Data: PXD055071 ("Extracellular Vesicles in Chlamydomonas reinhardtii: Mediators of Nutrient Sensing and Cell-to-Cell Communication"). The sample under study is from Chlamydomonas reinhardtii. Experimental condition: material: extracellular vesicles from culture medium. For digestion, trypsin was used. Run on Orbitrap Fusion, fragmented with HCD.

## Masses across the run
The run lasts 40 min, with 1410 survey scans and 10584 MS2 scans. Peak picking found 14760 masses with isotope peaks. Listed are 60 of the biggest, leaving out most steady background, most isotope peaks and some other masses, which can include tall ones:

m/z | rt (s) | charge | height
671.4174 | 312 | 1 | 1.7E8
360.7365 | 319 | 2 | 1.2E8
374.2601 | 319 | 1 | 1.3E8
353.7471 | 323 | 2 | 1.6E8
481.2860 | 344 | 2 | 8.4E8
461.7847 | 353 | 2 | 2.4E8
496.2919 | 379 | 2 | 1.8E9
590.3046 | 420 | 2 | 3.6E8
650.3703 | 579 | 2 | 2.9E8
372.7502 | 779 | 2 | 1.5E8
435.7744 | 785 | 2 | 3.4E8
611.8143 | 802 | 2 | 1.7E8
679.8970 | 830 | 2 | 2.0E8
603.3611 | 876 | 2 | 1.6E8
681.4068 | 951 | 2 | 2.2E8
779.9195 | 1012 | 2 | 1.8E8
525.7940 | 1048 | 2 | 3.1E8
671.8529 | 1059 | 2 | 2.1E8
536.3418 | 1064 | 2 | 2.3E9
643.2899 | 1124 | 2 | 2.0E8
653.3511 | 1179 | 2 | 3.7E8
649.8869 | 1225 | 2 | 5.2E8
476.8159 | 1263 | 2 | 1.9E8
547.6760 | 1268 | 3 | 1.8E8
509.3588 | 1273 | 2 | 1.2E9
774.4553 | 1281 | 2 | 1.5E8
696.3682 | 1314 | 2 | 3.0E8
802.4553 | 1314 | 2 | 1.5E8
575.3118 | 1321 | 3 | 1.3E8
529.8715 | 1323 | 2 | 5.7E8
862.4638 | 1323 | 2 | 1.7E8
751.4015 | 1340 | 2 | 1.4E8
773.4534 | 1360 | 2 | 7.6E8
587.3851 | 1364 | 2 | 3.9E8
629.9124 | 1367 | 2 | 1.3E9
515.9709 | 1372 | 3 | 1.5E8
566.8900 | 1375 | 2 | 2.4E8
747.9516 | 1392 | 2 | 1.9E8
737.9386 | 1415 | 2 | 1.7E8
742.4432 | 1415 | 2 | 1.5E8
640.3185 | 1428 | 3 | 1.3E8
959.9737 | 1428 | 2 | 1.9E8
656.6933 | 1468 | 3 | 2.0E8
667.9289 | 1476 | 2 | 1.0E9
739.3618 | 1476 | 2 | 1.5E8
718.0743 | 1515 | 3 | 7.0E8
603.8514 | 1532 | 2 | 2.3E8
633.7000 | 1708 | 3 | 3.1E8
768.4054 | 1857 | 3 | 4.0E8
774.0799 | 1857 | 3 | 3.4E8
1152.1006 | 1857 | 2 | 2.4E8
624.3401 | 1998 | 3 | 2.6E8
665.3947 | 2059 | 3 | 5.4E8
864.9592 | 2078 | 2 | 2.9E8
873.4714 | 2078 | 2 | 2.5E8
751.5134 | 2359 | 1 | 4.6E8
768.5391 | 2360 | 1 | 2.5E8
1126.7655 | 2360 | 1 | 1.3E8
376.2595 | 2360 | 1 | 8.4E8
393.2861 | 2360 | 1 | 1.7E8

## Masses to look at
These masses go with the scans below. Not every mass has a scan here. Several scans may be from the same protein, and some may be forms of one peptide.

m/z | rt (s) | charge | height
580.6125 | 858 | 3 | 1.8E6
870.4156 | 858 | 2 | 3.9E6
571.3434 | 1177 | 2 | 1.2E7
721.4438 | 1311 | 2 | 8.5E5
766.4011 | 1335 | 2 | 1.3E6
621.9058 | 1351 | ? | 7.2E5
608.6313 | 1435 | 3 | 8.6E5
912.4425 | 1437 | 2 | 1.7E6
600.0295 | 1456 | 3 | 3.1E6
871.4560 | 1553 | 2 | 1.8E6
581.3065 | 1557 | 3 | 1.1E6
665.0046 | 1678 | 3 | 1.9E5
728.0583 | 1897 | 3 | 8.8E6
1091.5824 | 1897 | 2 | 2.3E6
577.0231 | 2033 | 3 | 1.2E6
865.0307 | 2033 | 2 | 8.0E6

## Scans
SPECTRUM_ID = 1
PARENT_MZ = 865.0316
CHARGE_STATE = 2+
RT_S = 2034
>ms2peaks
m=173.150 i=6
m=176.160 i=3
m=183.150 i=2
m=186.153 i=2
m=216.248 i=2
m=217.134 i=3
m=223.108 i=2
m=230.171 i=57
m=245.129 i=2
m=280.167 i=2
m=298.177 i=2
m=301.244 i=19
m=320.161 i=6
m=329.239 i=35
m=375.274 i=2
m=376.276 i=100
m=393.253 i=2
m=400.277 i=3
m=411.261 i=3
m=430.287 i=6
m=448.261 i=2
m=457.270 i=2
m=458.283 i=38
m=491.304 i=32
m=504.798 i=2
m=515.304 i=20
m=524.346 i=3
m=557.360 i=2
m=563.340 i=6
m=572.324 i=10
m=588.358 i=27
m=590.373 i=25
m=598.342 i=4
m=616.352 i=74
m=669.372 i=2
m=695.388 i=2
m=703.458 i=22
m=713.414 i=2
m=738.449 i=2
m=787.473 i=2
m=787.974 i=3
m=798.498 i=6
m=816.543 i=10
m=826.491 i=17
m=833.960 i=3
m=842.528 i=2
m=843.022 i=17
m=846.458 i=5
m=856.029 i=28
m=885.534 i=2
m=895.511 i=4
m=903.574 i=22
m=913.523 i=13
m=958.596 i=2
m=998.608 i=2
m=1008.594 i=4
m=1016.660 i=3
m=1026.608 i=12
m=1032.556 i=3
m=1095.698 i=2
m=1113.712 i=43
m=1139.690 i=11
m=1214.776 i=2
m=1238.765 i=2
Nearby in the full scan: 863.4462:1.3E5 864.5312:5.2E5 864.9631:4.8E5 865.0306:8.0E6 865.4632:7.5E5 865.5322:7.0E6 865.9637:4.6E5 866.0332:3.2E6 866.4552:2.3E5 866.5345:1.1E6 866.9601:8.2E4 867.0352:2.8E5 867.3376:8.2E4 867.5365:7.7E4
Proposed sequence: (+229.16)-VEGTPISLLVDK(+229.16) [almost certain, 99%]
From: Chitinase (CHLRE_10g458350v5, A0A2K3DBP7)
Explained peaks:
y1	376.276
b4	616.352
cleaved tag	230.171
y8	1113.712
b2	458.283
b1	329.239
y2	491.304
precursor-H2O++	856.029
a4	588.358
y3	590.373
y4	703.458
y6	903.574
b3	515.304
a1	301.244
b6	826.491
b7	913.523
b8	1026.608
b9	1139.690
y5	816.543
a2	430.287
a6	798.498
b8-H2O	1008.594
b7-H2O	895.511
b4-H2O	598.342
internal PISL	411.261
internal PISLL	524.346
y7	1016.660
b10	1238.765
y8-H2O	1095.698
a8	998.608
internal PIS	298.177
internal PIS-H2O	280.167
y8++	557.360

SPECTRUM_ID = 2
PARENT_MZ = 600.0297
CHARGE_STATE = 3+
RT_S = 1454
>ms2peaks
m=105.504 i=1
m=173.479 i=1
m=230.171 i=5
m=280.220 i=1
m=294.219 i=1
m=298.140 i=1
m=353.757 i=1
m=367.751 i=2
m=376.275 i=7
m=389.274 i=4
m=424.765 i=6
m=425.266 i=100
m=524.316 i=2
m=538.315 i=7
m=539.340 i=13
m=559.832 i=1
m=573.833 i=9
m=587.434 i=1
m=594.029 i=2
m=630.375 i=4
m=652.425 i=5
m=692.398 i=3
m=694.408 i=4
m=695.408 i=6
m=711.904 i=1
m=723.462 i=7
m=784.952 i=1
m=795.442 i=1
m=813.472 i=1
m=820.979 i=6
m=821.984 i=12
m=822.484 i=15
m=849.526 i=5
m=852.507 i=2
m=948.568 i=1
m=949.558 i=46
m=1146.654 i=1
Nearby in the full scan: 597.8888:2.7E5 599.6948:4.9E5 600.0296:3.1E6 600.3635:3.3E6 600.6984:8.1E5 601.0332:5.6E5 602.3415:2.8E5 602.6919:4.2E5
Proposed sequence: (+229.16)-K(+229.16)FDPEAIYK(+229.16) [almost certain, 99%]
From: Chitinase (CHLRE_10g458350v5, A0A2K3DBP7)
Explained peaks:
b3++	425.266
y6	949.558
y2	539.340
b6++	573.833
b5++	538.315
y1	376.275
y4	723.462
b3	849.526
y3	652.425
cleaved tag	230.171
b7++	630.375
precursor-H2O+++	594.029
y5	852.507
b2++	367.751
internal PEA	298.140
b1++	294.219
b8++	711.904
b1	587.434
b6	1146.654

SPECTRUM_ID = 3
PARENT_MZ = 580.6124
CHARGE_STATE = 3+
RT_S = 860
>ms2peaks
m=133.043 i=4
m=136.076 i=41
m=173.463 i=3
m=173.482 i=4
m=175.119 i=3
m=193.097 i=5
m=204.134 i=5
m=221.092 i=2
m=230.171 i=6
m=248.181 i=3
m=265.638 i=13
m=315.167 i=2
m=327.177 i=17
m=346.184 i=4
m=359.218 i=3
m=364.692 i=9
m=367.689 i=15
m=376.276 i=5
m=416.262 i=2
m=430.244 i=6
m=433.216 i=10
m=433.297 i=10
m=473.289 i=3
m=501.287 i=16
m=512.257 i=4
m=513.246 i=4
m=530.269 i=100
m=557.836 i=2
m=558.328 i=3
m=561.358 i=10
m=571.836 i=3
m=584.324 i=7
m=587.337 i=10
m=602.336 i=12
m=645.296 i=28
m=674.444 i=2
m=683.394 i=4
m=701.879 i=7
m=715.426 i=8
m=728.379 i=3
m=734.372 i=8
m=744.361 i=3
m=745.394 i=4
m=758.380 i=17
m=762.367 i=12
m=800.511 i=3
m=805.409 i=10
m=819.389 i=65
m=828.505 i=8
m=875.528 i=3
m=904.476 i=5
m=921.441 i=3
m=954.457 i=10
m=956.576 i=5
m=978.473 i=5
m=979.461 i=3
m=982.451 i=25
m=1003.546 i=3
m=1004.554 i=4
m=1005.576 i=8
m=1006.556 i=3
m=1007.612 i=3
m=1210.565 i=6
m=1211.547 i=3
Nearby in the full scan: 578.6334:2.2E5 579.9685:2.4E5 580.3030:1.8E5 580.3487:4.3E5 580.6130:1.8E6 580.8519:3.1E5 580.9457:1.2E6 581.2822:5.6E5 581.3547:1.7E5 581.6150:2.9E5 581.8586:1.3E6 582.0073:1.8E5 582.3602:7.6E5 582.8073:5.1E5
Proposed sequence: (+229.16)-EAATC(+57.02)GYLDPSGGGR [almost certain, 99%]
From: Chitinase (CHLRE_10g458350v5, A0A2K3DBP7)
Explained peaks:
y6	530.269
b6	819.389
Imm-Y	136.076
y7	645.296
b7	982.451
y8	758.380
b3	501.287
y6++	265.638
b4	602.336
b5	762.367
y5	433.216
a7	954.457
a5	734.372
b4-H2O	584.324
cleaved tag	230.171
b9	1210.565
internal GY-CO	193.097
y10	978.473
Imm-C(cam)	133.043
y6-NH3	513.246
y6-H2O	512.257
y4	346.184
y1	175.119
y9	921.441
a3	473.289
b5-H2O	744.361
internal GY	221.092

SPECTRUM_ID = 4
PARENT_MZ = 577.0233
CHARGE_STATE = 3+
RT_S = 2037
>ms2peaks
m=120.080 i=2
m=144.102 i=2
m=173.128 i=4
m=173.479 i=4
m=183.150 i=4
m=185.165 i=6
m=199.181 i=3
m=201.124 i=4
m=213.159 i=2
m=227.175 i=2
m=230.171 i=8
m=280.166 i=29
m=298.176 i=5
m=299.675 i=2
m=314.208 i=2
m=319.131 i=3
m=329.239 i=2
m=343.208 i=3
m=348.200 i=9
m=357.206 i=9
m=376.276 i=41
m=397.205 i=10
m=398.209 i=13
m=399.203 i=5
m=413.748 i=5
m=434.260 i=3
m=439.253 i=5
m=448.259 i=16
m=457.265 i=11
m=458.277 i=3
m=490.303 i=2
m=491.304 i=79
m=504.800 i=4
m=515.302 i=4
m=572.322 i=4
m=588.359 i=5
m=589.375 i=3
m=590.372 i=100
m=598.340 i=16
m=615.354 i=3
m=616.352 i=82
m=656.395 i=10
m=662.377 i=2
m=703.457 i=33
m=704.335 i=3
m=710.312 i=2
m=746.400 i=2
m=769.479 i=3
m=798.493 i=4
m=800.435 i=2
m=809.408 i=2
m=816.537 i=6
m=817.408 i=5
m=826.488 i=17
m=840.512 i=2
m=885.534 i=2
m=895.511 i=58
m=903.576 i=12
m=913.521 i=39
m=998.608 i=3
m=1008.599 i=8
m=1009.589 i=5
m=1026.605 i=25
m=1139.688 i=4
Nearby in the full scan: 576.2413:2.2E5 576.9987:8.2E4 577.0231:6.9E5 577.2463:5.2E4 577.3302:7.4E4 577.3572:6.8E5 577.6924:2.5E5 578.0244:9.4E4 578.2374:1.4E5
The same neutral mass as scan 1, at another charge and at about the same time. The peaks in common include scan 1's b8, b9, y1, y2, y3, y4, y5 and y6.
Proposed sequence: (+229.16)-VEGTPISLLVDK(+229.16) [almost certain, 99%]
From: Chitinase (CHLRE_10g458350v5, A0A2K3DBP7)
Explained peaks:
y3	590.372
b4	616.352
y2	491.304
b7-H2O	895.511
y1	376.276
b7	913.521
y4	703.457
internal PIS-H2O	280.166
b8	1026.605
b6	826.488
b4-H2O	598.340
y6	903.576
cleaved tag	230.171
b8-H2O	1008.599
y5	816.537
internal LV-CO	185.165
internal PIS	298.176
a4	588.359
a6	798.493
internal IS	201.124
internal IS-CO	173.128
b3	515.302
b9	1139.688
b2	458.277
internal LL-CO	199.181
a8	998.608
internal LV	213.159
b1	329.239
internal ISL	314.208
internal LL	227.175

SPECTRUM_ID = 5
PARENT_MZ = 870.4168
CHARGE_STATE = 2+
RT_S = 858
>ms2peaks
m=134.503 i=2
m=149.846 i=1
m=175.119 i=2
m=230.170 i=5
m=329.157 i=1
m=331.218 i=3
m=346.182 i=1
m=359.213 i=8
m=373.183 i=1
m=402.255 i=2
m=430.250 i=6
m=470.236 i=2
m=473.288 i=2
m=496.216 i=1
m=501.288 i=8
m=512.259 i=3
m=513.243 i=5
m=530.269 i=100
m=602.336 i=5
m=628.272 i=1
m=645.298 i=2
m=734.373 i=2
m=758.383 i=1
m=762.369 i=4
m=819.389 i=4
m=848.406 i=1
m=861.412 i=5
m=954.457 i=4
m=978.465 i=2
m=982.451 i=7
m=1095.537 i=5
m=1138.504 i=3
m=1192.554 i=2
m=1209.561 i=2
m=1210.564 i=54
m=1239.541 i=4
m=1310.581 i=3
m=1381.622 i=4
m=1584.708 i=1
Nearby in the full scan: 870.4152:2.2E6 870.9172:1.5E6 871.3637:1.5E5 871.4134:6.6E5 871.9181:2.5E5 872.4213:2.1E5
The same neutral mass as scan 3, at another charge and at about the same time. The peaks in common include scan 3's b7, b9, y1, y4, y6, y7, y8 and y10.
Proposed sequence: (+229.16)-EAATC(+57.02)GYLDPSGGGR [almost certain, 99%]
From: Chitinase (CHLRE_10g458350v5, A0A2K3DBP7)
Explained peaks:
y6	530.269
b9	1210.564
b1	359.213
b3	501.288
b7	982.451
b2	430.250
b4	602.336
y6-NH3	513.243
b8	1095.537
cleaved tag	230.170
precursor-H2O++	861.412
b6	819.389
y14	1381.622
b5	762.369
a7	954.457
y12	1239.541
y6-H2O	512.259
a1	331.218
y11	1138.504
y13	1310.581
y10	978.465
b9-H2O	1192.554
a2	402.255
y1	175.119
a5	734.373
y7	645.298
a3	473.288
y4-NH3	329.157
y7-NH3	628.272
y4	346.182
y8	758.383

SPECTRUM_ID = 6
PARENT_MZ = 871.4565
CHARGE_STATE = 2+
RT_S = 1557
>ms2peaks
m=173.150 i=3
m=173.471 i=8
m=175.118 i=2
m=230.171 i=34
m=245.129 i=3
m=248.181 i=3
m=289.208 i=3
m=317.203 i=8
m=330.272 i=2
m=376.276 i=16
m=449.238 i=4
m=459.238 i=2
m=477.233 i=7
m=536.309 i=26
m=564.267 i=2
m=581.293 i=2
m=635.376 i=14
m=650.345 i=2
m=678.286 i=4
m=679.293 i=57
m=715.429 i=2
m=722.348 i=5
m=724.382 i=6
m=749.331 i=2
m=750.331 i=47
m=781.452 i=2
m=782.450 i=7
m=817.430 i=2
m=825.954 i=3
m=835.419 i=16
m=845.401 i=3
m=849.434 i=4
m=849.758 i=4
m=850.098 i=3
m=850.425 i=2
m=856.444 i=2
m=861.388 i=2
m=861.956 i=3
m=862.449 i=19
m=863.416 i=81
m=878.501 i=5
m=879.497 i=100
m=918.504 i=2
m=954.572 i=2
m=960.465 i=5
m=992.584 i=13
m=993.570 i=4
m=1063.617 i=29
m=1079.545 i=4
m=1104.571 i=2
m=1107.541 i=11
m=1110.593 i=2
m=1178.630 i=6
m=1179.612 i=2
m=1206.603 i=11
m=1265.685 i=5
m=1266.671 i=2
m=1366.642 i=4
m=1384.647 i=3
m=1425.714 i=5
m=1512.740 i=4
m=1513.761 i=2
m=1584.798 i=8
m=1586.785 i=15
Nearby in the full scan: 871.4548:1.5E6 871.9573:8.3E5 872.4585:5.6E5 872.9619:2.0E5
Proposed sequence: (+229.16)-SC(+57.02)SDALPFVC(+57.02)K(+229.16) [almost certain, 99%]
From: Chitinase (CHLRE_10g458350v5, A0A2K3DBP7)
Explained peaks:
y5	879.497
b6	863.416
b4	679.293
b5	750.331
cleaved tag	230.171
y7	1063.617
y2	536.309
precursor-H2O++	862.449
y1	376.276
a6	835.419
y3	635.376
y6	992.584
b9	1206.603
b8	1107.541
b1	317.203
y4	782.450
b2	477.233
y10	1425.714
b7	960.465
y9	1265.685
b10	1366.642
a8	1079.545
a2	449.238
internal PF	245.129
a1	289.208
b6-H2O	845.401
b3	564.267

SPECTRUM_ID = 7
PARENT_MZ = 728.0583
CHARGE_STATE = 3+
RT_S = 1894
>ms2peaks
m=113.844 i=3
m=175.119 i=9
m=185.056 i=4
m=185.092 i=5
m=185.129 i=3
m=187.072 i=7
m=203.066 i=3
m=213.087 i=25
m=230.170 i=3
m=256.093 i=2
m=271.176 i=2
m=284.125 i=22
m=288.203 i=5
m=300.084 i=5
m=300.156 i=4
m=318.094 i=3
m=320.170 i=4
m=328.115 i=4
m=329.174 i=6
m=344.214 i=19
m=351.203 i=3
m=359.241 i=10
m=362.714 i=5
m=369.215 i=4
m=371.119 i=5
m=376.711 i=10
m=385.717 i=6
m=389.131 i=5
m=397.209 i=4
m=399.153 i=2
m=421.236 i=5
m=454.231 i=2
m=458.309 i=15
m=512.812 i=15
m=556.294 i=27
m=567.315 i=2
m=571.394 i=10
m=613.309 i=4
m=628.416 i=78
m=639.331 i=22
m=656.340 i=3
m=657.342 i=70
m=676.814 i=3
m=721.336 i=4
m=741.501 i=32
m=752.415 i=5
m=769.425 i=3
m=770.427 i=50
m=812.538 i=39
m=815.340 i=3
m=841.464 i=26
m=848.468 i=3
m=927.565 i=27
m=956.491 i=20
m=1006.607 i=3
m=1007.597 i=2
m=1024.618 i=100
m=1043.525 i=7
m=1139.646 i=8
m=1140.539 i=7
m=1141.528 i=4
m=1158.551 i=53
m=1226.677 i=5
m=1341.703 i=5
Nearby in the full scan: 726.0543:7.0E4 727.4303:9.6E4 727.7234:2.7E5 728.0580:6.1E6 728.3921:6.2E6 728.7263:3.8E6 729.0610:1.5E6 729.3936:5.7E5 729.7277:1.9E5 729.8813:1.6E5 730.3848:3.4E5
Proposed sequence: (+229.16)-NPDTLADSDPDALGLVALR [almost certain, 99%]
From: Chitinase (CHLRE_10g458350v5, A0A2K3DBP7)
Explained peaks:
y10	1024.618
y6	628.416
b4	657.342
b9	1158.551
b5	770.427
y8	812.538
y7	741.501
b3	556.294
y9	927.565
b6	841.464
internal PD	213.087
b4-H2O	639.331
internal PDA	284.125
b7	956.491
b1	344.214
y4	458.309
y10++	512.812
y3	359.241
y5	571.394
y1	175.119
y11	1139.646
b8	1043.525
internal AD	187.072
b9-H2O	1140.539
internal DSD-H2O	300.084
y12	1226.677
b5-H2O	752.415
internal PD-CO	185.092
y2	288.203
internal ADSD	389.131
y13	1341.703
internal DPD	328.115
b9-NH3	1141.528
internal LAD	300.156
internal PDAL	397.209
internal DS-H2O	185.056
internal DSD	318.094
cleaved tag	230.170
internal DS	203.066
y10-H2O	1006.607
internal LA	185.129
internal DPDA	399.153
internal PDALGL	567.315
y10-NH3	1007.597
internal PDALG	454.231
y2-NH3	271.176

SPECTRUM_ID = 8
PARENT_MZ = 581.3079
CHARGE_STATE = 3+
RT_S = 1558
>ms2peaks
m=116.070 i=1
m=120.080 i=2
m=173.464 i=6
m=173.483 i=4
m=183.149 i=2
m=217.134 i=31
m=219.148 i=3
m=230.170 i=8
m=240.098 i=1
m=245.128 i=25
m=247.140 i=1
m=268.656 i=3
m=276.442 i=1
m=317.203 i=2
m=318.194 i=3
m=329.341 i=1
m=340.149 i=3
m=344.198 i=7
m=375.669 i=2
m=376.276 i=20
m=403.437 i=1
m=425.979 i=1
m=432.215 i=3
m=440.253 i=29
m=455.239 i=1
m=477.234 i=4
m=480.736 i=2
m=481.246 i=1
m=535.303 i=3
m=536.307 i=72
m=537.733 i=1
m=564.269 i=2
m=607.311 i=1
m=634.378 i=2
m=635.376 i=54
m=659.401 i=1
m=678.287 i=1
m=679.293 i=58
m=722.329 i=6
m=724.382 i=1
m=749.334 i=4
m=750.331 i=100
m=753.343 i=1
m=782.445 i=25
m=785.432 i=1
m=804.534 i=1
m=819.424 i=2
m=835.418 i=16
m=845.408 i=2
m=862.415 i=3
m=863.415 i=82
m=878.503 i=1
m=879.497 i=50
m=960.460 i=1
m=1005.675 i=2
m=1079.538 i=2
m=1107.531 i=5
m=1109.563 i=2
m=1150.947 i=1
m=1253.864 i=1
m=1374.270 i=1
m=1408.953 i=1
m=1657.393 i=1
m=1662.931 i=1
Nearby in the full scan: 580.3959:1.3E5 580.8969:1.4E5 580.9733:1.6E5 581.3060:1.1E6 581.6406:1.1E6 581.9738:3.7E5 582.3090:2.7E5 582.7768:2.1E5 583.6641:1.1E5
The same neutral mass as scan 6, at another charge and at about the same time. The peaks in common include that scan's b6, b7, b8, y1, y2, y3, y4 and y5.
Proposed sequence: (+229.16)-SC(+57.02)SDALPFVC(+57.02)K(+229.16) [almost certain, 99%]
From: Chitinase (CHLRE_10g458350v5, A0A2K3DBP7)
Explained peaks:
b5	750.331
b6	863.415
y2	536.307
b4	679.293
y3	635.376
y5	879.497
internal PF-CO	217.134
y5++	440.253
y4	782.445
internal PF	245.128
y1	376.276
a6	835.418
cleaved tag	230.170
internal PFV	344.198
b8	1107.531
b2	477.234
y2++	268.656
y3++	318.194
b3	564.269
Imm-F	120.080
b1	317.203
b6-H2O	845.408
a8	1079.538
b7	960.460

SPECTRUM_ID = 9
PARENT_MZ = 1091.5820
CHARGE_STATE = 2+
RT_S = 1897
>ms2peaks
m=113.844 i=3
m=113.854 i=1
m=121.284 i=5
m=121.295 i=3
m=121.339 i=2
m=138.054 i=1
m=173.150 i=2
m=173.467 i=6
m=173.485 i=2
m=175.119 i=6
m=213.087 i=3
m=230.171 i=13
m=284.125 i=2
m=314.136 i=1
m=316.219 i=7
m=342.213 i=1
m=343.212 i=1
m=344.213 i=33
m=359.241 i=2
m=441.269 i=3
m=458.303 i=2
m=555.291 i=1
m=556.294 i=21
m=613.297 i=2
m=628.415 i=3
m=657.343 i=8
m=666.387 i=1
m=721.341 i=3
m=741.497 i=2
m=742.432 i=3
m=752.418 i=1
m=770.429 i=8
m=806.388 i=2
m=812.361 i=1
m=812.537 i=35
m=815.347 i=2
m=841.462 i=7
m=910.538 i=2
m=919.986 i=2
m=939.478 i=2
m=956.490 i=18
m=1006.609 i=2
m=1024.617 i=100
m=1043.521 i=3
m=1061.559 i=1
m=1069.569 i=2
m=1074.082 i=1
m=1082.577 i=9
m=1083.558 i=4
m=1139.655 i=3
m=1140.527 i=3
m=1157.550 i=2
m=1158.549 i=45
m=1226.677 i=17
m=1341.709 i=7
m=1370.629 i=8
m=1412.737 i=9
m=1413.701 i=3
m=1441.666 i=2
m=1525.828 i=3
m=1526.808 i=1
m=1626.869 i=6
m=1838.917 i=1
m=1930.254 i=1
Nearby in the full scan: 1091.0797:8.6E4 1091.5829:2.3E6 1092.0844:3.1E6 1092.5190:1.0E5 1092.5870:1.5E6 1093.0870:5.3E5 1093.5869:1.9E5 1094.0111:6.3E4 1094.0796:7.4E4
The same neutral mass as scan 7, in a different charge state and at about the same time. The peaks in common include that scan's y1, y3, y6, y7, y8, y10, y12 and y13.
Proposed sequence: (+229.16)-NPDTLADSDPDALGLVALR [almost certain, 99%]
From: Chitinase (CHLRE_10g458350v5, A0A2K3DBP7)
Explained peaks:
y10	1024.617
b9	1158.549
y8	812.537
b1	344.213
b3	556.294
b7	956.490
y12	1226.677
cleaved tag	230.171
precursor-H2O++	1082.577
y14	1412.737
b5	770.429
b11	1370.629
b4	657.343
b6	841.462
a1	316.219
y13	1341.709
y1	175.119
y16	1626.869
b2	441.269
b8	1043.521
y6	628.415
a5	742.432
y15	1525.828
internal PD	213.087
y3	359.241
y18++	919.986
y7	741.497
y10-H2O	1006.609
internal PDA	284.125
b12	1441.666
y9-NH3	910.538
b5-H2O	752.418
internal PDT	314.136
y3-NH3	342.213

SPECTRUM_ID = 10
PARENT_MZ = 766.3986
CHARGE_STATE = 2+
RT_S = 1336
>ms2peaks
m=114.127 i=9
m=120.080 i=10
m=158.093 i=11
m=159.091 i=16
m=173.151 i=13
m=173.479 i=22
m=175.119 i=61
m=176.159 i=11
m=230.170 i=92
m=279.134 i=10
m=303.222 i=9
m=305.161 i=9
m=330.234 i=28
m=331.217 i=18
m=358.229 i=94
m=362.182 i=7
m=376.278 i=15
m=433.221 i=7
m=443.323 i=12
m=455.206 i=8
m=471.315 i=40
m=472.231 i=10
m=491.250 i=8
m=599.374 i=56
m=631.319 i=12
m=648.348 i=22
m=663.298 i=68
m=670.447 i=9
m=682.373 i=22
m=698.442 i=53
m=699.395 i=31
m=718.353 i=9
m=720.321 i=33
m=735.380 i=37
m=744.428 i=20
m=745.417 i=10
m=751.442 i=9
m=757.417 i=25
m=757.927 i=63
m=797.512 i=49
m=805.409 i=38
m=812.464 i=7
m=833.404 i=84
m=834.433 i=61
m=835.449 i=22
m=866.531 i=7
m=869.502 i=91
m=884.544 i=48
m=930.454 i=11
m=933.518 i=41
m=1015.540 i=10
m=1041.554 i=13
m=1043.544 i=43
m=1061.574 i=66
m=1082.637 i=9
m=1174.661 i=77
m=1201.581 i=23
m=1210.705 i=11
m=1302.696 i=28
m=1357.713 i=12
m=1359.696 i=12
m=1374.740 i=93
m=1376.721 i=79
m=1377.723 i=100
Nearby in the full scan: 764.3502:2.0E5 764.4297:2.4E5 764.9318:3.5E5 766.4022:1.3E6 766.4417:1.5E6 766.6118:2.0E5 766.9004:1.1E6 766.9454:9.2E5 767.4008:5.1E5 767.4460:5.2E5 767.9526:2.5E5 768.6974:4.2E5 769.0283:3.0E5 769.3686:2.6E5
Proposed sequence: (+229.16)-TC(+57.02)GDGIPIWQR [almost certain, 99%]
From: Chitinase (CHLRE_10g458350v5, A0A2K3DBP7)
Explained peaks:
cleaved tag	230.170
y7	869.502
b6	833.404
b4	663.298
y1	175.119
b8	1043.544
a6	805.409
b5	720.321
y5	699.395
y10	1201.581
y5-NH3	682.373
b1	331.217
Imm-W	159.091
y9	1041.554
y1-NH3	158.093
b7	930.454
a8	1015.540
y3-NH3	472.231
a1	303.222
b2	491.250
Apparently also in the isolation window: (+229.16)-QIQVVSPTAGFR/2 at m/z 766.44, with b2 471.315, b3 599.374, y6 648.348, b4 698.442, y7 735.380, b5 797.512, b6 884.544, y9 933.518, y10 1061.574, b8 1082.637, y11 1174.661, b10 1210.705

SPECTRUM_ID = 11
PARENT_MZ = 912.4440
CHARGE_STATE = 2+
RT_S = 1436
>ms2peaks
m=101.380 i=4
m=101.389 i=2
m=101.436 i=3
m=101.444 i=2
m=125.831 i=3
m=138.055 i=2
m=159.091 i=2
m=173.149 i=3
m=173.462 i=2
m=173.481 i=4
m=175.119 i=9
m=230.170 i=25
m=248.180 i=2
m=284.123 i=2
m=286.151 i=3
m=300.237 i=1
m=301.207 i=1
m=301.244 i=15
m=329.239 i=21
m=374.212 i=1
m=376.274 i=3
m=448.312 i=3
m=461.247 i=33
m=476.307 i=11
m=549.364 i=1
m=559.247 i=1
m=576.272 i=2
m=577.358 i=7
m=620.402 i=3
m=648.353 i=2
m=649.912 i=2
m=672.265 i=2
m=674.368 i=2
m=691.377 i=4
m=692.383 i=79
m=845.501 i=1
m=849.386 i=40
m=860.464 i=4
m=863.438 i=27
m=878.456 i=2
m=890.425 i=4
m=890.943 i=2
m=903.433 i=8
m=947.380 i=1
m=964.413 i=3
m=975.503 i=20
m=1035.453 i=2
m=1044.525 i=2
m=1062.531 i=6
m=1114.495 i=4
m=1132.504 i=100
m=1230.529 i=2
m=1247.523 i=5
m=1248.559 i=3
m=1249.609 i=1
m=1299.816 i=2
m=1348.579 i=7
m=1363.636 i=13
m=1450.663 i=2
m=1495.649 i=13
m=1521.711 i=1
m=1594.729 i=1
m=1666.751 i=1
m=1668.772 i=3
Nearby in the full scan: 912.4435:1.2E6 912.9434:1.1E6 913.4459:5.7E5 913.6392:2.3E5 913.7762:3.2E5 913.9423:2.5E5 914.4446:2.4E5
Proposed sequence: (+229.16)-VFTDPADSWDSAQR [almost certain, 99%]
From: Chitinase (CHLRE_10g458350v5, A0A2K3DBP7)
Explained peaks:
y10	1132.504
b4	692.383
y7	849.386
y4	461.247
cleaved tag	230.170
b1	329.239
b7	975.503
a1	301.244
y13	1495.649
b10	1363.636
b2	476.307
y1	175.119
precursor-H2O++	903.433
y12	1348.579
b3	577.358
b8	1062.531
y11	1247.523
b6	860.464
y10-H2O	1114.495
a2	448.312
y2-NH3	286.151
y8	964.413
y5	576.272
internal PADSWD	672.265
Imm-W	159.091
y9	1035.453
b8-H2O	1044.525
b4-H2O	674.368
internal DPA	284.123
b11	1450.663
y5-NH3	559.247
y3	374.212
a3	549.364
y8-NH3	947.380
b12	1521.711

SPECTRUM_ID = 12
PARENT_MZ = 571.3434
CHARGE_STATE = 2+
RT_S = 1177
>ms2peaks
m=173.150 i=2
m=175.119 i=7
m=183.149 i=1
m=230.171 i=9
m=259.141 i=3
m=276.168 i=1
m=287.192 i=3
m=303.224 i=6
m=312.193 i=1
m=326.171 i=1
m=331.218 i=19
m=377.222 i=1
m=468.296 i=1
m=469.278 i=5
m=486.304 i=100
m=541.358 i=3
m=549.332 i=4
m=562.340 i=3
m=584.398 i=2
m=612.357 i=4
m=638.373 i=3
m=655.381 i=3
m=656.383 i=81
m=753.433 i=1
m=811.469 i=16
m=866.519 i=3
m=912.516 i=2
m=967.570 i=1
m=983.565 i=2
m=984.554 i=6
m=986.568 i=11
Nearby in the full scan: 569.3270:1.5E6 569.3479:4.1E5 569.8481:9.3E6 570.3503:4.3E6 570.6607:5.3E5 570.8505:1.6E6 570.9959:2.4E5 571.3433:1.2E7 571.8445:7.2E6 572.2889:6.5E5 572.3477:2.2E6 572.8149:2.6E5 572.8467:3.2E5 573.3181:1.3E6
Proposed sequence: (+229.16)-TPLDPLTR [almost certain, 99%]
From: Chitinase (CHLRE_10g458350v5, A0A2K3DBP7)
Explained peaks:
y4	486.304
b4	656.383
b1	331.218
y7	811.469
cleaved tag	230.171
y1	175.119
a1	303.224
y4-NH3	469.278
y2-NH3	259.141
b6	866.519
precursor-H2O++	562.340
b4-H2O	638.373
b3	541.358
internal PLD	326.171
y4-H2O	468.296
b7	967.570
b5	753.433
y2	276.168
internal PLT	312.193

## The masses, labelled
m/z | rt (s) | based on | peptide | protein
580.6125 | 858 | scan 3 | (+229.16)-EAATC(+57.02)GYLDPSGGGR | Chitinase (A0A2K3DBP7)
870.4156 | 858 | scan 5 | (+229.16)-EAATC(+57.02)GYLDPSGGGR | Chitinase (A0A2K3DBP7)
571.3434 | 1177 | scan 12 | (+229.16)-TPLDPLTR | Chitinase (A0A2K3DBP7)
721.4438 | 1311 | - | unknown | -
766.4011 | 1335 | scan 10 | (+229.16)-TC(+57.02)GDGIPIWQR | Chitinase (A0A2K3DBP7)
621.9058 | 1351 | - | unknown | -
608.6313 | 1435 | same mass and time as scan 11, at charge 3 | (+229.16)-VFTDPADSWDSAQR | Chitinase (A0A2K3DBP7)
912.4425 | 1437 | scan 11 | (+229.16)-VFTDPADSWDSAQR | Chitinase (A0A2K3DBP7)
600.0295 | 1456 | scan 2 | (+229.16)-K(+229.16)FDPEAIYK(+229.16) | Chitinase (A0A2K3DBP7)
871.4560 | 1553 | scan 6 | (+229.16)-SC(+57.02)SDALPFVC(+57.02)K(+229.16) | Chitinase (A0A2K3DBP7)
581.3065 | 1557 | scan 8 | (+229.16)-SC(+57.02)SDALPFVC(+57.02)K(+229.16) | Chitinase (A0A2K3DBP7)
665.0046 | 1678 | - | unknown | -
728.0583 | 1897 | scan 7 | (+229.16)-NPDTLADSDPDALGLVALR | Chitinase (A0A2K3DBP7)
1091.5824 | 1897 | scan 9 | (+229.16)-NPDTLADSDPDALGLVALR | Chitinase (A0A2K3DBP7)
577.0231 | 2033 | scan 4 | (+229.16)-VEGTPISLLVDK(+229.16) | Chitinase (A0A2K3DBP7)
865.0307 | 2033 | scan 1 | (+229.16)-VEGTPISLLVDK(+229.16) | Chitinase (A0A2K3DBP7)

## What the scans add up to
- Scans 1, 2, 3, 4, 5, 6, 7, 8, 9, 10, 11 and 12: 8 peptides of Chitinase (CHLRE_10g458350v5, A0A2K3DBP7). These scans cover residues 4287-4305, 5207-5220, 5480-5490, 6324-6338, 6427-6437, 6645-6652, 7519-7527 and 8423-8434 of its 9051 residues.